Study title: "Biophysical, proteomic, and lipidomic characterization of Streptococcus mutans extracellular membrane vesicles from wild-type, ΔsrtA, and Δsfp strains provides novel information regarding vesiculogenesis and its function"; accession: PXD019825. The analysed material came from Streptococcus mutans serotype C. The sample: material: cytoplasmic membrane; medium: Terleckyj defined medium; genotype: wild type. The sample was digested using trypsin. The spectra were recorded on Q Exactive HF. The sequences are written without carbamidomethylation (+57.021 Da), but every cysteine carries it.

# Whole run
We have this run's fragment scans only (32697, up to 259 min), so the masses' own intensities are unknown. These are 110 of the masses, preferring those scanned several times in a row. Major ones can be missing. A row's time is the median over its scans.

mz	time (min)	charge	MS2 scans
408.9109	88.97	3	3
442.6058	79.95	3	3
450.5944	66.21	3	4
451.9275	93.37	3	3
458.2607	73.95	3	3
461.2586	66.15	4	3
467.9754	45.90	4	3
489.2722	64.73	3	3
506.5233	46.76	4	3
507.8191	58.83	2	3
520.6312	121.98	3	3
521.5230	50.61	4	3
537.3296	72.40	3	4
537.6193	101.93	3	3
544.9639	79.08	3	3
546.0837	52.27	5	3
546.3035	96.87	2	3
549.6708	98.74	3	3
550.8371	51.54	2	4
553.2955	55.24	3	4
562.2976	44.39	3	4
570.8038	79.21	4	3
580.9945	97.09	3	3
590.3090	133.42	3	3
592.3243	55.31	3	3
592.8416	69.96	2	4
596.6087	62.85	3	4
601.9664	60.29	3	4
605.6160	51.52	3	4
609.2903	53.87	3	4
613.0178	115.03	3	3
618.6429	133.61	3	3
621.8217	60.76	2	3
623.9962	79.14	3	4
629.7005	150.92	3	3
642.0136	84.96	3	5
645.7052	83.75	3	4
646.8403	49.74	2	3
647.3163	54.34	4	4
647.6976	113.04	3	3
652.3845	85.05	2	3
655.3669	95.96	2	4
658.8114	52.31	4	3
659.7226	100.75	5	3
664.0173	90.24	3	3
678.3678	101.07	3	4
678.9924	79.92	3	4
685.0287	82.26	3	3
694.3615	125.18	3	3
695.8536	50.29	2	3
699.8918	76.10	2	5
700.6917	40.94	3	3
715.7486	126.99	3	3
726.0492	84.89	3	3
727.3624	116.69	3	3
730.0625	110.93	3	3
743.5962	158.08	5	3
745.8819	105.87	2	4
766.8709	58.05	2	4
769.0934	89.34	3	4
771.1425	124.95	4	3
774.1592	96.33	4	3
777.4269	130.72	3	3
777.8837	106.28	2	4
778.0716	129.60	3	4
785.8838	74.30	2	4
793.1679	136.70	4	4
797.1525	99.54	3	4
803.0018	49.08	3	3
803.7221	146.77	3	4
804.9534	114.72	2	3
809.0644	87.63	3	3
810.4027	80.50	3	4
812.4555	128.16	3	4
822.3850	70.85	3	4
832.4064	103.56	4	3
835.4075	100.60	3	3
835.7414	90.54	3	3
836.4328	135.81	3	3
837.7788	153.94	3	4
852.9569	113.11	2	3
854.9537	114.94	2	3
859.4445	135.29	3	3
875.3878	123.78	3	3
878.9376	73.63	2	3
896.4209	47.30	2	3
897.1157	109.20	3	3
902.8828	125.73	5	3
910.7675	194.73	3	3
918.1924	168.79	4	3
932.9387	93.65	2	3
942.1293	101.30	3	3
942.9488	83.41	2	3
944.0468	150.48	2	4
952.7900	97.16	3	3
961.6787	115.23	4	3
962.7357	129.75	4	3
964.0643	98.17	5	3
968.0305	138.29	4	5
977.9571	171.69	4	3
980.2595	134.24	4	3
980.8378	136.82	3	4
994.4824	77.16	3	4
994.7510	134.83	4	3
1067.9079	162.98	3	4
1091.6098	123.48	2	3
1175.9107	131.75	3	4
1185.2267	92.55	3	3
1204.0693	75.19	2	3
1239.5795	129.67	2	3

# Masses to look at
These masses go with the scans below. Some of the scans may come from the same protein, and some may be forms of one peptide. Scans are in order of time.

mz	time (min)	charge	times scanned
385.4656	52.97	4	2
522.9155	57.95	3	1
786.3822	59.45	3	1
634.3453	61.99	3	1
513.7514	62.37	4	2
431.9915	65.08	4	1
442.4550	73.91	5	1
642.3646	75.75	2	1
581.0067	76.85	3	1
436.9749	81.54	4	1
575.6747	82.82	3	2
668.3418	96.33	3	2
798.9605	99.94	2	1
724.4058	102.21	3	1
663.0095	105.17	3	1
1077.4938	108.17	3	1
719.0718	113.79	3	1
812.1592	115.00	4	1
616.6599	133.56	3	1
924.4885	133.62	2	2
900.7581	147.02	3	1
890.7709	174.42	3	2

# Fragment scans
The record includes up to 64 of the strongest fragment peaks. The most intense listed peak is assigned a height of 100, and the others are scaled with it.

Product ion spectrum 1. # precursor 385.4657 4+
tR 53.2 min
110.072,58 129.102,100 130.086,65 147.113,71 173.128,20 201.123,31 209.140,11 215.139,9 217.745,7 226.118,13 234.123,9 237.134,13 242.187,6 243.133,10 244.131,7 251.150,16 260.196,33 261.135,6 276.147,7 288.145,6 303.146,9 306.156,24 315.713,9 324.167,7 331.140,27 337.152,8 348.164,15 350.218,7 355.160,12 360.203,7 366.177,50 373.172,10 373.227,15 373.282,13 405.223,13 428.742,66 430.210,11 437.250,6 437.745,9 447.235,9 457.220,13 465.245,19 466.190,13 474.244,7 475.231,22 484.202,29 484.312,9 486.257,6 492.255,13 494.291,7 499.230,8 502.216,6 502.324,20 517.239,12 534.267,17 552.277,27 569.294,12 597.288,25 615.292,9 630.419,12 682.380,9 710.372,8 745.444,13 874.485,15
Interpreted peaks: y1-H2O (129.10), y1 (147.11), y7-H2O++ (428.74), y1-NH3 (130.09), imm. H (110.07), b3 (366.18), y2 (260.20), a2 (201.12), b5 (552.28), HVS-H2O internal (306.16), y4 (502.32), b4 (465.25), b5-H2O (534.27), LH internal (251.15), b3-H2O (348.16), y7 (874.49), y6++ (373.23), HV internal (237.13), y3 (373.28), y6 (745.44), EDK-H2O internal (355.16), y5 (630.42), HV-CO internal (209.14), IE internal (243.13), EDK internal (373.17), IE-CO internal (215.14), y5++ (315.71), b4-H2O (447.24), y7++ (437.75), y4-H2O (484.31), LHV internal (350.22), DK internal (244.13), HVS internal (324.17), y8++ (494.29), EDKE internal (502.22), IEDK internal (486.26), a4 (437.25), y2-H2O (242.19)
Best hit: DLHVSIEDKEILK
Match confidence: 99%
Also possible: none found
Source protein: Fe-S cluster assembly ATPase SufC (sufC, A0AAX1K0V3)

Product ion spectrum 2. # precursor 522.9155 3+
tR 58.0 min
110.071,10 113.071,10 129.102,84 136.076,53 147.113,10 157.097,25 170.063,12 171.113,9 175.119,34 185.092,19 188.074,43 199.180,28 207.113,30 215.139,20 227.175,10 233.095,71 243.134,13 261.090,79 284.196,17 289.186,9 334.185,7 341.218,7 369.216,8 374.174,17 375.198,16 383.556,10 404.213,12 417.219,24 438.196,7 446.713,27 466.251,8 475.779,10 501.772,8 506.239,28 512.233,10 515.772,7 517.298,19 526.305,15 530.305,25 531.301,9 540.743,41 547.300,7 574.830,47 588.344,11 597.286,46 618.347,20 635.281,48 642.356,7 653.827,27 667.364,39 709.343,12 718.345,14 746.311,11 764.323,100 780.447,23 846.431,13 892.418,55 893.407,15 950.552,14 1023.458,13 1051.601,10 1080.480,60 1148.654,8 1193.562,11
Interpreted peaks: y6 (764.32), b2 (261.09), a2 (233.10), y9 (1080.48), y7 (892.42), y5 (635.28), y10++ (597.29), y9++ (540.74), y1 (175.12), LL-CO internal (199.18), y4 (506.24), y11++ (653.83), y7++ (446.71), EL-CO internal (215.14), LLG internal (284.20), b3 (374.17), y3 (375.20), y12++ (718.35), EL internal (243.13), y8 (1023.46), y12-H2O++ (709.34), y10 (1193.56), y6-H2O (746.31), LL internal (227.18), y8++ (512.23), LG internal (171.11), y7-NH3++ (438.20)
Best hit: MELLGMKEEMAER
Match confidence: 99%
Also possible: none found
Source protein: Fe-S cluster assembly ATPase SufC (sufC, A0AAX1K0V3)
Apparently also in the isolation window: YAPSPTGLLHIGNAR/3 at m/z 522.95, with y4 (417.22), y5 (530.31), y6 (667.36), y7 (780.45), y9 (950.55), y10 (1051.60), y11 (1148.65)

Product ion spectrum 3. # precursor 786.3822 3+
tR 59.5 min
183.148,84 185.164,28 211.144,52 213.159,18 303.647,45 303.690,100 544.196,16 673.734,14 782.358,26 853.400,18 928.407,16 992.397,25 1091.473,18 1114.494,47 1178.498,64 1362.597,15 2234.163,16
Interpreted peaks: y10 (1178.50), y10-CH4SO (1114.49), a2 (185.16), y8 (992.40), b2 (213.16), y9 (1091.47)
Best hit: IVPIVNENDAISVDEM[+15.9949]DHTTK selected as M+1
Match confidence: 85%
Also possible: none found
Source protein: Glutamate 5-kinase (proB, Q8DVN0)

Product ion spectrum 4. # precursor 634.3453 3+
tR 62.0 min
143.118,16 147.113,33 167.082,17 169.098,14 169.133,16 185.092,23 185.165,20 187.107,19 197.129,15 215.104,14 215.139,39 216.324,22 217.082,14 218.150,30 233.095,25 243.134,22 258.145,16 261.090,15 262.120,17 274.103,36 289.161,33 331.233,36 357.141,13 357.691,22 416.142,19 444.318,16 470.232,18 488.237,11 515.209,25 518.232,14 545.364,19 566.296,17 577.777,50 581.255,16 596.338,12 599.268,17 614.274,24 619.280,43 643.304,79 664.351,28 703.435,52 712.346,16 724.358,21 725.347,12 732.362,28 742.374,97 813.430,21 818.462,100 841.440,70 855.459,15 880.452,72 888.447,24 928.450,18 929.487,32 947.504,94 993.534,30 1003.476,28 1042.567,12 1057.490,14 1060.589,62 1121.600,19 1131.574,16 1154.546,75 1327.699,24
Interpreted peaks: b6 (742.37), y3 (331.23), y1 (147.11), y2 (218.15)
Best hit: IIHSQYGSSLRVNDIAK
Match confidence: 35%
Also possible: none found
Source protein: Msm operon regulatory protein (msmR, Q00753), if the peptide is right
Apparently also in the isolation window: VDFNVPVKDGVITNDNR/3 at m/z 634.66, with b2 (215.10), y2 (289.16), y4 (518.23), y5 (619.28), y6 (732.36), y8 (888.45), y9 (1003.48), y10 (1131.57), y12 (1327.70)

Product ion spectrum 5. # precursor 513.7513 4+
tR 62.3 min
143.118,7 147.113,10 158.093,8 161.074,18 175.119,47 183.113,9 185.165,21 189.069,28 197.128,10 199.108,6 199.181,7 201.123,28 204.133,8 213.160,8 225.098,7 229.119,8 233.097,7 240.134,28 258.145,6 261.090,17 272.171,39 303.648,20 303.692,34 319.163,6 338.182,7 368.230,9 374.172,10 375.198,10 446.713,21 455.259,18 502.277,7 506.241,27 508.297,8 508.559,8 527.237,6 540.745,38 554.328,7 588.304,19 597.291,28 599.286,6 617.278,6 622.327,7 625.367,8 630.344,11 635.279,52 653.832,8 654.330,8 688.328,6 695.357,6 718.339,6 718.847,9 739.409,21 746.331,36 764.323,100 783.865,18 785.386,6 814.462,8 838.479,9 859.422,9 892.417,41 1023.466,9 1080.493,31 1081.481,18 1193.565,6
Compared with scan 2, this peptide measures about 485.25 Da heavier. Shared peaks include that scan's y7++, y8, y9, y9++, y10, y10++, y11++ and y12++. Moved by the same mass: that scan's b2 to 746.33 (b6 here), b3 to 859.42 (b7 here).
Interpreted peaks: y6 (764.32), y5 (635.28), y1 (175.12), y7 (892.42), y9++ (540.75), b6 (746.33), y9 (1080.49), GM internal (189.07), EK-H2O internal (240.13), a2 (201.12), y10++ (597.29), y4 (506.24), y7++ (446.71), GM-CO internal (161.07), y13++ (783.87), ME internal (261.09), y3 (375.20), MEL internal (374.17), y12++ iso1 (718.85), b7 (859.42), y8 (1023.47), b2 (229.12), y11++ iso1 (654.33), y11++ (653.83), y1-NH3 (158.09), ME-CO internal (233.10), b5-H2O (599.29), y5-H2O (617.28), y12++ (718.34), EK internal (258.15), y10 (1193.57)
Best hit: LDEKMELLGMKEEMAER
Match confidence: 99%
Also possible: none found
Source protein: Fe-S cluster assembly ATPase SufC (sufC, A0AAX1K0V3)

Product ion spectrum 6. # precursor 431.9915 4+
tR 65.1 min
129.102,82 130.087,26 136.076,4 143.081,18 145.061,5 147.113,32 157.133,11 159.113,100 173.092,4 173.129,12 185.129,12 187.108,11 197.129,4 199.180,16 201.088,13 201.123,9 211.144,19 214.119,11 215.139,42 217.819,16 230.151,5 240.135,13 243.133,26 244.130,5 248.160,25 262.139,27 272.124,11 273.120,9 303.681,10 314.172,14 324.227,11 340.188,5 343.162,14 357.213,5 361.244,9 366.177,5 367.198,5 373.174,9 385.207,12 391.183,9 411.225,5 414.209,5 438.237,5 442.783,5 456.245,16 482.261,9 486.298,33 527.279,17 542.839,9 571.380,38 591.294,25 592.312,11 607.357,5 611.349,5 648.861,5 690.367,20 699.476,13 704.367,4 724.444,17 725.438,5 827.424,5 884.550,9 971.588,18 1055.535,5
Interpreted peaks: a2 (159.11), y1-H2O (129.10), y1 (147.11), y2 (262.14), y1-NH3 (130.09), y5 (591.29), y6 (690.37), y8+++ (314.17), b2 (187.11), y10++ (592.31), y3 (391.18), y3-H2O (373.17), IKD internal (357.21), b11++ (611.35), y11++ (648.86), y2-H2O (244.13), y7++ (414.21), y9 (1055.54), y7 (827.42), b4-H2O (411.23), DLH internal (366.18), y12-H2O++ (704.37)
Best hit: SVLEIKDLHVSIEDK
Match confidence: 99%
Also possible: none found
Source protein: Fe-S cluster assembly ATPase SufC (sufC, A0AAX1K0V3)
Apparently also in the isolation window: AAAELALISGQKPLITK/4 at m/z 431.76, with b2 (143.08), b3 (214.12), y2 (248.16), b4 (343.16), y3 (361.24), b5 (456.25), b6 (527.28), y5 (571.38), y6 (699.48), y8 (884.55), y9 (971.59)

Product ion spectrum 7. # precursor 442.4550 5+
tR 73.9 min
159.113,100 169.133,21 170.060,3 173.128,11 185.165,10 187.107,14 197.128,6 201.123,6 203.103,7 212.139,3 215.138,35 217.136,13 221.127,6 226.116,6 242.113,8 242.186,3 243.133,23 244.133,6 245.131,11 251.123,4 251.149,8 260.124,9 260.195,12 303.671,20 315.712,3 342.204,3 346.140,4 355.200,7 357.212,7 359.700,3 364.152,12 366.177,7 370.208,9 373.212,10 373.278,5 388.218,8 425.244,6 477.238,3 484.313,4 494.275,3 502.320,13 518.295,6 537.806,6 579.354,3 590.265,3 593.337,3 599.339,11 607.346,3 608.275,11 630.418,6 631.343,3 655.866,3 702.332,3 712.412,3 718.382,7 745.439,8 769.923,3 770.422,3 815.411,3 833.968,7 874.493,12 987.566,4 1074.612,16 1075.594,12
Relative to scan 6, the neutral mass is about 483.30 Da heavier. Recurring here: that scan's b2. Shifted by that mass, divided by the ion's charge: that scan's y1 to 630.42 (y5 here), y2 to 745.44 (y6 here), y3 to 874.49 (y7 here), y5 to 1074.61 (y9 here), y7++ to 655.87 (y11++ here).
Interpreted peaks: a2 (159.11), y9 (1074.61), b2 (187.11), y4 (502.32), y7 (874.49), y2 (260.20), y6 (745.44), IKD internal (357.21), y14++ (833.97), DLH internal (366.18), b9++ (518.30), y5 (630.42), y9++ (537.81), y3 (373.28), y4-H2O (484.31), y8 (987.57), y13++ iso1 (770.42), y2-H2O (242.19), y13++ (769.92), y12++ (712.41), y5++ (315.71), VLE internal (342.20), y11++ (655.87)
Best hit: SVLEIKDLHVSIEDKEILK
Match confidence: 99%
Also possible: none found
Source protein: Fe-S cluster assembly ATPase SufC (sufC, A0AAX1K0V3)

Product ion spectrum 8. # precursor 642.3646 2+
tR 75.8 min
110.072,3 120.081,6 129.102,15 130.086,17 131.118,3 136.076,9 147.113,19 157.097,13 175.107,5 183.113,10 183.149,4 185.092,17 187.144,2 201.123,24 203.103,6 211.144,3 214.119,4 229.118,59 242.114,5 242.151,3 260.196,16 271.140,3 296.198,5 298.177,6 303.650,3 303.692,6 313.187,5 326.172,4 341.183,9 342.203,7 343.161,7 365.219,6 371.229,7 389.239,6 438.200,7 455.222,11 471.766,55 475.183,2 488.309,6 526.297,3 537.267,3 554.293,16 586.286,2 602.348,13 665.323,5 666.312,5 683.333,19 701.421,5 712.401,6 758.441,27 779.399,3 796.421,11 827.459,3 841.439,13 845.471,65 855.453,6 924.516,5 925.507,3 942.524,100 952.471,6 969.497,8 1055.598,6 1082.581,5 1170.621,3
Interpreted peaks: y9 (942.52), y8 (845.47), b2 (229.12), y9++ (471.77), y7 (758.44), a2 (201.12), y1 (147.11), y1-NH3 (130.09), PS internal (185.09), y2 (260.20), PSGVNV internal (554.29), y1-H2O (129.10), y5 (602.35), GV internal (157.10), PSGVN internal (455.22), b8 (796.42), PSGV internal (341.18), NVE internal (343.16), y3-H2O (371.23), b3 (342.20), y4 (488.31), y10 (1055.60), y3 (389.24), LPS internal (298.18), y9-H2O (924.52), VNV internal (313.19), y6 (701.42), PSG internal (242.11), DLP internal (326.17), LP-CO internal (183.15), VN internal (214.12), LP internal (211.14), y9-NH3 (925.51), y11 (1170.62), y8-H2O (827.46), GVN internal (271.14), b8-NH3 (779.40)
Best hit: LDLPSGVNVEIK
Match confidence: 99%
Also possible: none found
Source protein: Small ribosomal subunit protein uS10 (rpsJ, P48853)

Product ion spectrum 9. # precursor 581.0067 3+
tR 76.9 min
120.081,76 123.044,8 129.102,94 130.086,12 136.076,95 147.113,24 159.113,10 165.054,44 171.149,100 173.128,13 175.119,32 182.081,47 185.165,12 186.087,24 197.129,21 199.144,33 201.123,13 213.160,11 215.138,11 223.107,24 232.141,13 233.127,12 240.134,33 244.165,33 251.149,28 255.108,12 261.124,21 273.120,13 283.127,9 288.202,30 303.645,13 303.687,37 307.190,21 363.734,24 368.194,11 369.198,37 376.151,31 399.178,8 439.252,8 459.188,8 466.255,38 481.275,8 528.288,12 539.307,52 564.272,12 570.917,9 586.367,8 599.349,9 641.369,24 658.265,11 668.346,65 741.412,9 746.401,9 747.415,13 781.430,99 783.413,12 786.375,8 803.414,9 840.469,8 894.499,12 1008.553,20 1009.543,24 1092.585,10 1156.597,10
Interpreted peaks: y1-H2O (129.10), y2 (244.17), b5 (641.37), y1 (147.11), y1-NH3 (130.09), b4 (528.29)
Best hit: KRNEILQLLM[+15.9949]LEPK
Match confidence: 90%
Also possible: none found
Source protein: Fe-S cluster assembly ATPase SufC (sufC, A0AAX1K0V3)

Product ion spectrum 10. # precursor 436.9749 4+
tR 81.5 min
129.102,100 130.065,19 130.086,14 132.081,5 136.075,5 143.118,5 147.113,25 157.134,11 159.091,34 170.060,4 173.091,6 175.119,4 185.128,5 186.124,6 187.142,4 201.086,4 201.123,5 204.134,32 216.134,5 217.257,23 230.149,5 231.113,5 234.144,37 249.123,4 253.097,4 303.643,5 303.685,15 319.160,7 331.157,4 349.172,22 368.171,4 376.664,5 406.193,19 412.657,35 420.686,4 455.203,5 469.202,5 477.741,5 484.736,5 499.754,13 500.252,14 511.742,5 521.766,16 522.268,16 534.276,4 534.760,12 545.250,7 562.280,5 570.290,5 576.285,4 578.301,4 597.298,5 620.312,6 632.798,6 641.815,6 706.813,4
Interpreted peaks: no ion series assigned
Best hit: no peptide assigned

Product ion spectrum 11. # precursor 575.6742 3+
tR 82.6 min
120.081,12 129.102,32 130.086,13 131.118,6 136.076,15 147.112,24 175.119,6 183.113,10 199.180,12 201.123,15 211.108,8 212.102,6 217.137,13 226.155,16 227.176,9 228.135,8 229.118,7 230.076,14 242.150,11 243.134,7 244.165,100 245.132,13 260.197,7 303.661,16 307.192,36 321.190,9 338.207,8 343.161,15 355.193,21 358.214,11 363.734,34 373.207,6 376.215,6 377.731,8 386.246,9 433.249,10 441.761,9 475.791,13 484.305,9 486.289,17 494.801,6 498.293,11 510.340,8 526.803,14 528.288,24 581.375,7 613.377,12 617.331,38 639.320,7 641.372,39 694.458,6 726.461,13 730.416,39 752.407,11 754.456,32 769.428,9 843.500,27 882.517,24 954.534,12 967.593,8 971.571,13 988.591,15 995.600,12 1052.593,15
Relative to scan 9, the neutral mass is about 16.00 Da lighter. Shared peaks include scan 9's b4, b5, y1 and y2.
Interpreted peaks: y2 (244.17), y6 (730.42), b5 (641.37), y5 (617.33), b6 (754.46), y1-H2O (129.10), y7 (843.50), y1 (147.11), b4 (528.29), b7 (882.52), y3-H2O (355.19), y4 (486.29), y2-H2O (226.16), LM-CO internal (217.14), y1-NH3 (130.09), LM internal (245.13), a6 (726.46), IL-CO internal (199.18), b8 (995.60), a5 (613.38), y8-NH3 (954.53), LQ internal (242.15), LLM internal (358.21), b7-NH3++ (433.25), b5++ (321.19), b7++ (441.76), IL internal (227.18), b6++ (377.73), EI internal (243.13), y3 (373.21)
Best hit: KRNEILQLLMLEPK
Match confidence: 99%
Also possible: none found
Source protein: Fe-S cluster assembly ATPase SufC (sufC, A0AAX1K0V3)
Apparently also in the isolation window: INDLTDPNM[+15.9949]LAHLLK/3 at m/z 575.31, with b2 (228.14), y2 (260.20), b3 (343.16), y4 (510.34), y5 (581.38), y6 (694.46), y9 (1052.59)

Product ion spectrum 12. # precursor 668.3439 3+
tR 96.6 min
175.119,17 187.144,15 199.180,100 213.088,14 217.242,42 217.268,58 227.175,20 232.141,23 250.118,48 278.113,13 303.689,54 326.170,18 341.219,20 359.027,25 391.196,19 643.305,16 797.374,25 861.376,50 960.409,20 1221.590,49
Interpreted peaks: a2 (199.18), y7 (861.38), y7-CH4SO (797.37), y2 (232.14), b2 (227.18), b3 (341.22), LNY internal (391.20), PDI internal (326.17), y1 (175.12), y11++ (643.31)
Best hit: LLNYITPDIVHVM[+15.9949]MDGR
Match confidence: 55%
Also possible: LLNYITPDIVHVMM[+15.9949]DGR (35%)
The peaks do not settle the modification site.
Source protein: Fe-S cluster assembly ATPase SufC (sufC, A0AAX1K0V3)

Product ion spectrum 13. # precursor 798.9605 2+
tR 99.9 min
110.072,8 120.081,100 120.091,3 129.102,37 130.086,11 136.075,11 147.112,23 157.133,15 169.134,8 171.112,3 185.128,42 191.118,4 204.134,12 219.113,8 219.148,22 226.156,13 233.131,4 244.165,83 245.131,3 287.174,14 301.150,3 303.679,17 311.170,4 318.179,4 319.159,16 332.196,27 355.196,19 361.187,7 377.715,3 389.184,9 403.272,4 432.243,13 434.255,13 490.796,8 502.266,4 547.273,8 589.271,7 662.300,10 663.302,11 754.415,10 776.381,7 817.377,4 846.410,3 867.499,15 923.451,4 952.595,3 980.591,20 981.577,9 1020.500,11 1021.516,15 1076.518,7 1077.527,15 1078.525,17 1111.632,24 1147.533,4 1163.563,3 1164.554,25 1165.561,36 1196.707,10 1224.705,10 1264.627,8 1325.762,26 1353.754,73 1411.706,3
Relative to scan 11, this peptide measures about 128.09 Da lighter. Recurring here: that scan's y1 and y2. Shifted by that mass, divided by the ion's charge: that scan's b7 to 754.42 (b6 here), b7++ to 377.72 (b6++ here), b8 to 867.50 (b7 here).
Interpreted peaks: y2 (244.17), b11 (1353.75), y1-H2O (129.10), a11 (1325.76), b9 (1111.63), y1 (147.11), b8 (980.59), y3-H2O (355.20), b7 (867.50), y2-H2O (226.16), b7++ (434.26), y1-NH3 (130.09), b10 (1224.71), b6 (754.42), b8++ (490.80), b6++ (377.72), a8 (952.60)
Best hit: RNEILQLLMLEPK
Match confidence: 99%
Also possible: none found
Source protein: Fe-S cluster assembly ATPase SufC (sufC, A0AAX1K0V3)

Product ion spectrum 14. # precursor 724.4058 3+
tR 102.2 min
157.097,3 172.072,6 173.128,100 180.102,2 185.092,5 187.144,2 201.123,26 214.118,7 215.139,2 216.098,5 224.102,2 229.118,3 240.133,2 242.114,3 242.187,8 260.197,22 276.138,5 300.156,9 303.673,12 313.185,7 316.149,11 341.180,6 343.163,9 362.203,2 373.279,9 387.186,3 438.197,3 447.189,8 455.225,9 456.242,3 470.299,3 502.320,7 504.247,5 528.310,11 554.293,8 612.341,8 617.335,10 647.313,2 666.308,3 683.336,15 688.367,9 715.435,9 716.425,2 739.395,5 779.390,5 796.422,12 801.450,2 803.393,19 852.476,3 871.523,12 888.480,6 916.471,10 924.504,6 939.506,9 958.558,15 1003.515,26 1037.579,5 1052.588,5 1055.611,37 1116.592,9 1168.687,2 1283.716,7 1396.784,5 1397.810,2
Interpreted peaks: a2 (173.13), y10 (1055.61), b2 (201.12), b9 (1003.52), y2 (260.20), y9 (958.56), y8 (871.52), b3 (316.15), y10++ (528.31), DAL internal (300.16), y6 (715.44), b10 (1116.59), NVE internal (343.16), PSGVN internal (455.23), y3 (373.28), y2-H2O (242.19), DALM[+15.9949] internal (447.19), PSGVNV internal (554.29), y4 (502.32), VNV internal (313.19), VN internal (214.12), y12 (1283.72), b8 (888.48), PSGV internal (341.18), PS internal (185.09), y13 (1396.78), M[+15.9949]K internal (276.14), y10-H2O (1037.58), M[+15.9949]KLD internal (504.25), PSG internal (242.11), NVEI internal (456.24), b4 (387.19), GV internal (157.10), LD internal (229.12), KLDL internal (470.30), y11 (1168.69), PSG-H2O internal (224.10), y3++ (187.14), b6 (647.31)
Best hit: TVDALM[+15.9949]KLDLPSGVNVEIKL
Match confidence: 99%
Also possible: none found
Source protein: Small ribosomal subunit protein uS10 (rpsJ, P48853)

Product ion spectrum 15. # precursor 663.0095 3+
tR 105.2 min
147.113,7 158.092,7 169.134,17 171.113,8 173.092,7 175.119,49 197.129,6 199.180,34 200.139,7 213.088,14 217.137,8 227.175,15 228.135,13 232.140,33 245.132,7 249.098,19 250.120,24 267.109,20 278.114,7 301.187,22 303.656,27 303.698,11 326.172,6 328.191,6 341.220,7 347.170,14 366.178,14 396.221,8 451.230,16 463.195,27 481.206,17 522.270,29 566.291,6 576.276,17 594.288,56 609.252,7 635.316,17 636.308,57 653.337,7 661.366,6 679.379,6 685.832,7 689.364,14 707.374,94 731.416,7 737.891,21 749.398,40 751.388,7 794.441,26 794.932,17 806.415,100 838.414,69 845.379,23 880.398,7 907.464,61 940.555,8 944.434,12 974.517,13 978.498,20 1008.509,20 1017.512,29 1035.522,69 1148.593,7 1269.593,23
Interpreted peaks: y1 (175.12), a2 (199.18), y2 (232.14), y7 (845.38), y11 (1269.59), y11++ (635.32), b2 (227.18), y3 (347.17), y8 (944.43), y12++ (685.83), y1-NH3 (158.09), y5 (609.25), b3 (341.22)
Best hit: LLNYITPDIVHVMMDGR
Match confidence: 99%
Also possible: none found
Source protein: Fe-S cluster assembly ATPase SufC (sufC, A0AAX1K0V3)
Apparently also in the isolation window: EHVDLIMLGATGLNAFER/3 at m/z 662.68, with b2 (267.11), b3 (366.18), y3 (451.23), b4 (481.21), y4 (522.27), b5 (594.29), y5 (636.31), b6 (707.37), y6 (749.40), y7 (806.42), b7 (838.41), y8 (907.46), y9 (978.50), y10 (1035.52)

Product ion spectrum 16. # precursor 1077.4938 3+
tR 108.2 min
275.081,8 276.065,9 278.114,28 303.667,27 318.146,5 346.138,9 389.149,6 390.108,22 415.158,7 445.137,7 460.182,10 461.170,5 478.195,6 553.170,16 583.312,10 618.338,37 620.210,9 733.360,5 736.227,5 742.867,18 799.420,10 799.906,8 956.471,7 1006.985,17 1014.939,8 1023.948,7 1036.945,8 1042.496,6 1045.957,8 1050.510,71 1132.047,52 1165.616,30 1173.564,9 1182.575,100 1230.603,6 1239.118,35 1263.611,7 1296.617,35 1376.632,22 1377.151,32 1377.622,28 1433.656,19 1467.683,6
Interpreted peaks: no ion series assigned
Best hit: no reliable match

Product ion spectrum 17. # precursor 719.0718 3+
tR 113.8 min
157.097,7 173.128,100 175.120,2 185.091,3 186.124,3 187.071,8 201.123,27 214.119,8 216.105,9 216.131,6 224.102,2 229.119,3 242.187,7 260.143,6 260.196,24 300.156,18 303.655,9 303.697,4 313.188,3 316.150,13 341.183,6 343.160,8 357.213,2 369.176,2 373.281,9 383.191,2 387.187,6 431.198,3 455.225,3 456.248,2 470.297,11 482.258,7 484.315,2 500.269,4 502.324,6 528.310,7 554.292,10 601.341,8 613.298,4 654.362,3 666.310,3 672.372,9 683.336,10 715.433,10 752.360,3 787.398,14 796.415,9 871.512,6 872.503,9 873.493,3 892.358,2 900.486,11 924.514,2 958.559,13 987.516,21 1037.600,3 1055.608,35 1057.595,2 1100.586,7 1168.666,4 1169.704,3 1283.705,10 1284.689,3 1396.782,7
Relative to scan 14, this peptide measures about 16.00 Da lighter. The peaks in common include that scan's y4, y6, y8, y9, y10, y10++, y12 and y13. Moved by the same mass: that scan's b9 to 987.52, b10 to 1100.59.
Interpreted peaks: a2 (173.13), y10 (1055.61), b2 (201.12), y2 (260.20), b9 (987.52), DAL internal (300.16), b3 (316.15), y9 (958.56), KLDL internal (470.30), y6 (715.43), PSGVNV internal (554.29), y12 (1283.71), b8 (872.50), y3 (373.28), VN internal (214.12), DA internal (187.07), NVE internal (343.16), y13 (1396.78), GV internal (157.10), b10 (1100.59), y10++ (528.31), b5-H2O (482.26), y2-H2O (242.19), y8 (871.51), b4 (387.19), y4 (502.32), MK internal (260.14), PSGV internal (341.18), b5 (500.27), b6-H2O (613.30), VN-CO internal (186.12), b12 (1284.69), y10-H2O (1037.60), VNV internal (313.19), PSGVN internal (455.23), LD internal (229.12), DALM internal (431.20), PS internal (185.09), NVEI internal (456.25), y4-H2O (484.32), KLD internal (357.21), b4-H2O (369.18)
Best hit: TVDALMKLDLPSGVNVEIKL
Match confidence: 99%
Also possible: none found
Source protein: Small ribosomal subunit protein uS10 (rpsJ, P48853)

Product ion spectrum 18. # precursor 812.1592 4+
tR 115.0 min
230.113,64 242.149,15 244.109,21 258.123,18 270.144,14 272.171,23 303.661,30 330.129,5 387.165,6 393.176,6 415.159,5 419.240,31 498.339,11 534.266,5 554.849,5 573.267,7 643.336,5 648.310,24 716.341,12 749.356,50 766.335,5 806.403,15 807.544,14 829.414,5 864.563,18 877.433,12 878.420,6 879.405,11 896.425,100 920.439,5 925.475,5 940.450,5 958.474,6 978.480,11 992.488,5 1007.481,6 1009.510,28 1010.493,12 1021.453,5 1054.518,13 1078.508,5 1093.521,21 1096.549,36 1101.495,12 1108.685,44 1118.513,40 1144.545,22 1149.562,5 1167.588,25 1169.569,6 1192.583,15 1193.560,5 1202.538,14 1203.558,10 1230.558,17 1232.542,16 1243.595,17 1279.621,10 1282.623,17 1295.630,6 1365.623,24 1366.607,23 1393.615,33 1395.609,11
Interpreted peaks: no ion series assigned
Best hit: no confident match
Several fragments fit a peptide of similar m/z: VTSVEEAIEISNKSEYGLQASIFTNDFPR/4 at m/z 811.91, with y2 (272.17), y3 (419.24), y4 (534.27), y5 (648.31), y6 (749.36), y7 (896.43), b9 (958.47), y8 (1009.51), y9 (1096.55), y11 (1295.63)

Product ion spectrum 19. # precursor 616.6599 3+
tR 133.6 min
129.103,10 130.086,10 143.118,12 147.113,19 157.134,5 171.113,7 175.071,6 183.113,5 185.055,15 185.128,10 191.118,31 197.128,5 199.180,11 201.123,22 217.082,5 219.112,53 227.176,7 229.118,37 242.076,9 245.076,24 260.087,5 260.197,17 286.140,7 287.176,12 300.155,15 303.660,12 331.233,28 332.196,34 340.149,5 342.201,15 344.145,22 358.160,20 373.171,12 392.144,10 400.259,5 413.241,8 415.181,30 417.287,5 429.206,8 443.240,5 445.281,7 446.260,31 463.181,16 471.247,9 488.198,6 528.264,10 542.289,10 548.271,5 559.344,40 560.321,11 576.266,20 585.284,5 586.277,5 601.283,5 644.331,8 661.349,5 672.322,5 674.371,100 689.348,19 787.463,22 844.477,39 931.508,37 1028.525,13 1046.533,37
Interpreted peaks: y6 (674.37), b2 (219.11), y5 (559.34), y8 (844.48), y9 (931.51), LD internal (229.12), y10 (1046.53), b3 (332.20), a2 (191.12), y4 (446.26), DIDA internal (415.18), y3 (331.23), DE internal (245.08), DID internal (344.15), LD-CO internal (201.12), LDE internal (358.16), b6 (689.35), y1 (147.11), y2 (260.20), LLD internal (342.20), IDA internal (300.16), y10-H2O (1028.53), GL-CO internal (143.12), IDSG internal (373.17), LL-CO internal (199.18), y1-NH3 (130.09), y1-H2O (129.10), AL internal (185.13), LLDE internal (471.25), DSG-H2O internal (242.08), ALLD internal (413.24), GL internal (171.11), GLD internal (286.14), LL internal (227.18), b4 (445.28), LDE-H2O internal (340.15), DSG internal (260.09), AL-CO internal (157.13), a4 (417.29), DE-CO internal (217.08)
Best hit: FALLDEIDSGLDIDALK
Match confidence: 99%
Also possible: none found
Source protein: Fe-S cluster assembly ATPase SufC (sufC, A0AAX1K0V3)

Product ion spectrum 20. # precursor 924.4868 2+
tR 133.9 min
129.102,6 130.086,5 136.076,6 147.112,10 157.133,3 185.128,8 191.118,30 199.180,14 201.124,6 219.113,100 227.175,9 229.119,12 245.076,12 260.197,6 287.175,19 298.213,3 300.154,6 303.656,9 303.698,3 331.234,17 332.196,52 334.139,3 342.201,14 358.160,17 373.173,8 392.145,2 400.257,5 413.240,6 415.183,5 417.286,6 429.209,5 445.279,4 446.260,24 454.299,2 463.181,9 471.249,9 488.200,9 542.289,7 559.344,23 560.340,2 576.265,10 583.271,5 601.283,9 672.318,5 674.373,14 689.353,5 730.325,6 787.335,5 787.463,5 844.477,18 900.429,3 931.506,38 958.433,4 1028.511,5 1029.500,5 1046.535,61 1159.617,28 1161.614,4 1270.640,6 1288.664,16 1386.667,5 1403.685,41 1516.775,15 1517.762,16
The same neutral mass as scan 19, at another charge and at about the same time. Recurring here: that scan's y2, y3, y4, y5, y6, y8, y9 and y10.
Interpreted peaks: b2 (219.11), y10 (1046.54), b3 (332.20), y13 (1403.69), y9 (931.51), a2 (191.12), y11 (1159.62), y4 (446.26), y5 (559.34), y8 (844.48), y3 (331.23), LDE internal (358.16), y12 (1288.66), y14 (1516.78), LL-CO internal (199.18), y6 (674.37), LLD internal (342.20), DE internal (245.08), LD internal (229.12), y1 (147.11), LL internal (227.18), IDSG internal (373.17), AL internal (185.13), y1-H2O (129.10), a4 (417.29), ALLD internal (413.24), IDA internal (300.15), LD-CO internal (201.12), y12-H2O (1270.64), y2 (260.20), b6 (689.35), y1-NH3 (130.09), y7 (787.46), DIDA internal (415.18), y13-NH3 (1386.67), y10-NH3 (1029.50), b4 (445.28), ALL internal (298.21), AL-CO internal (157.13)
Best hit: FALLDEIDSGLDIDALK
Match confidence: 99%
Also possible: none found
Source protein: Fe-S cluster assembly ATPase SufC (sufC, A0AAX1K0V3)

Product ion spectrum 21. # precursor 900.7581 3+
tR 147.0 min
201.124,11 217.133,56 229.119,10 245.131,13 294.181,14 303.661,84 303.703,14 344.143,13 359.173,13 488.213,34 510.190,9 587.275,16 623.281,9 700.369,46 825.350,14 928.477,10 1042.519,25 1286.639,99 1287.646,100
Interpreted peaks: y11 iso1 (1287.65), y11 (1286.64), y6 (700.37), PFNE internal (488.21), y9 (1042.52), b7 (825.35), y2 (294.18), DID internal (344.14), PFN internal (359.17), y8 (928.48), b5 (623.28)
Best hit: TTCFLSDIDDFVPFNEVYATAFK
Match confidence: 90%
Also possible: none found
Source protein: RidA family protein (IGS65_001790, A0AAX1K384)

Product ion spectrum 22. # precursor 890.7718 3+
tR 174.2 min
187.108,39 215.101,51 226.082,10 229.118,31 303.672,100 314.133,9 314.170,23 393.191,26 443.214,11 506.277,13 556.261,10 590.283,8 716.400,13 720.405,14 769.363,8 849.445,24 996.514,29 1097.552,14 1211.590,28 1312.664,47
Interpreted peaks: b2 (215.10), y11 (1312.66), a2 (187.11), VE internal (229.12), y8 (996.51), y10 (1211.59), y3 (393.19), y7 (849.45), b3 (314.17), y6 (720.41), y9 (1097.55), y4 (506.28), b4 (443.21), PESLE internal (556.26), PES internal (314.13), b5 (590.28)
Best hit: DVVEFPESLENVTNTFETLLSMR
Match confidence: 99%
Also possible: none found
Source protein: Glutamate 5-kinase (proB, Q8DVN0)

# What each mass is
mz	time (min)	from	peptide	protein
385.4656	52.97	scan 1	DLHVSIEDKEILK	sufC
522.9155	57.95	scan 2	MELLGMKEEMAER	sufC
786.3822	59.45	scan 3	IVPIVNENDAISVDEM[+15.9949]DHTTK selected as M+1	proB
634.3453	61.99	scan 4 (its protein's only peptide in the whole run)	IIHSQYGSSLRVNDIAK (only a guess)	msmR, if the peptide is right (rests on one peptide)
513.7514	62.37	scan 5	LDEKMELLGMKEEMAER	sufC
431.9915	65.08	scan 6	SVLEIKDLHVSIEDK	sufC
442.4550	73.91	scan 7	SVLEIKDLHVSIEDKEILK	sufC
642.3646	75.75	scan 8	LDLPSGVNVEIK	rpsJ
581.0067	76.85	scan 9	KRNEILQLLM[+15.9949]LEPK	sufC
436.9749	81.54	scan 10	unassigned	-
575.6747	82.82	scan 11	KRNEILQLLMLEPK	sufC
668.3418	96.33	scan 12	LLNYITPDIVHVM[+15.9949]MDGR (site uncertain)	sufC
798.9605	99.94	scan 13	RNEILQLLMLEPK	sufC
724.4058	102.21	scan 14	TVDALM[+15.9949]KLDLPSGVNVEIKL	rpsJ
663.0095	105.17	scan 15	LLNYITPDIVHVMMDGR	sufC
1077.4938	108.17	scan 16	unassigned	-
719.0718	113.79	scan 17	TVDALMKLDLPSGVNVEIKL	rpsJ
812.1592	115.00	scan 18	unassigned	-
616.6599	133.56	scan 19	FALLDEIDSGLDIDALK	sufC
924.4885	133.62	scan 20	FALLDEIDSGLDIDALK	sufC
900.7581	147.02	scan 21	TTCFLSDIDDFVPFNEVYATAFK	RidA family protein (A0AAX1K384)
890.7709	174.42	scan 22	DVVEFPESLENVTNTFETLLSMR	proB

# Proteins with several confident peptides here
- Scans 1, 2, 5, 6, 7, 9, 11, 12, 13, 15, 19 and 20: 9 peptides of Fe-S cluster assembly ATPase SufC (sufC, A0AAX1K0V3). These scans cover residues 2-20, 124-140, 152-182 and 207-223 of its 256 residues.
- Scans 3 and 22: 2 peptides of Glutamate 5-kinase (proB, Q8DVN0). These scans cover residues 113-156 of its 269 residues.
- Scans 8, 14 and 17: 2 peptides of Small ribosomal subunit protein uS10 (rpsJ, P48853). These scans cover residues 83-102 of its 102 residues.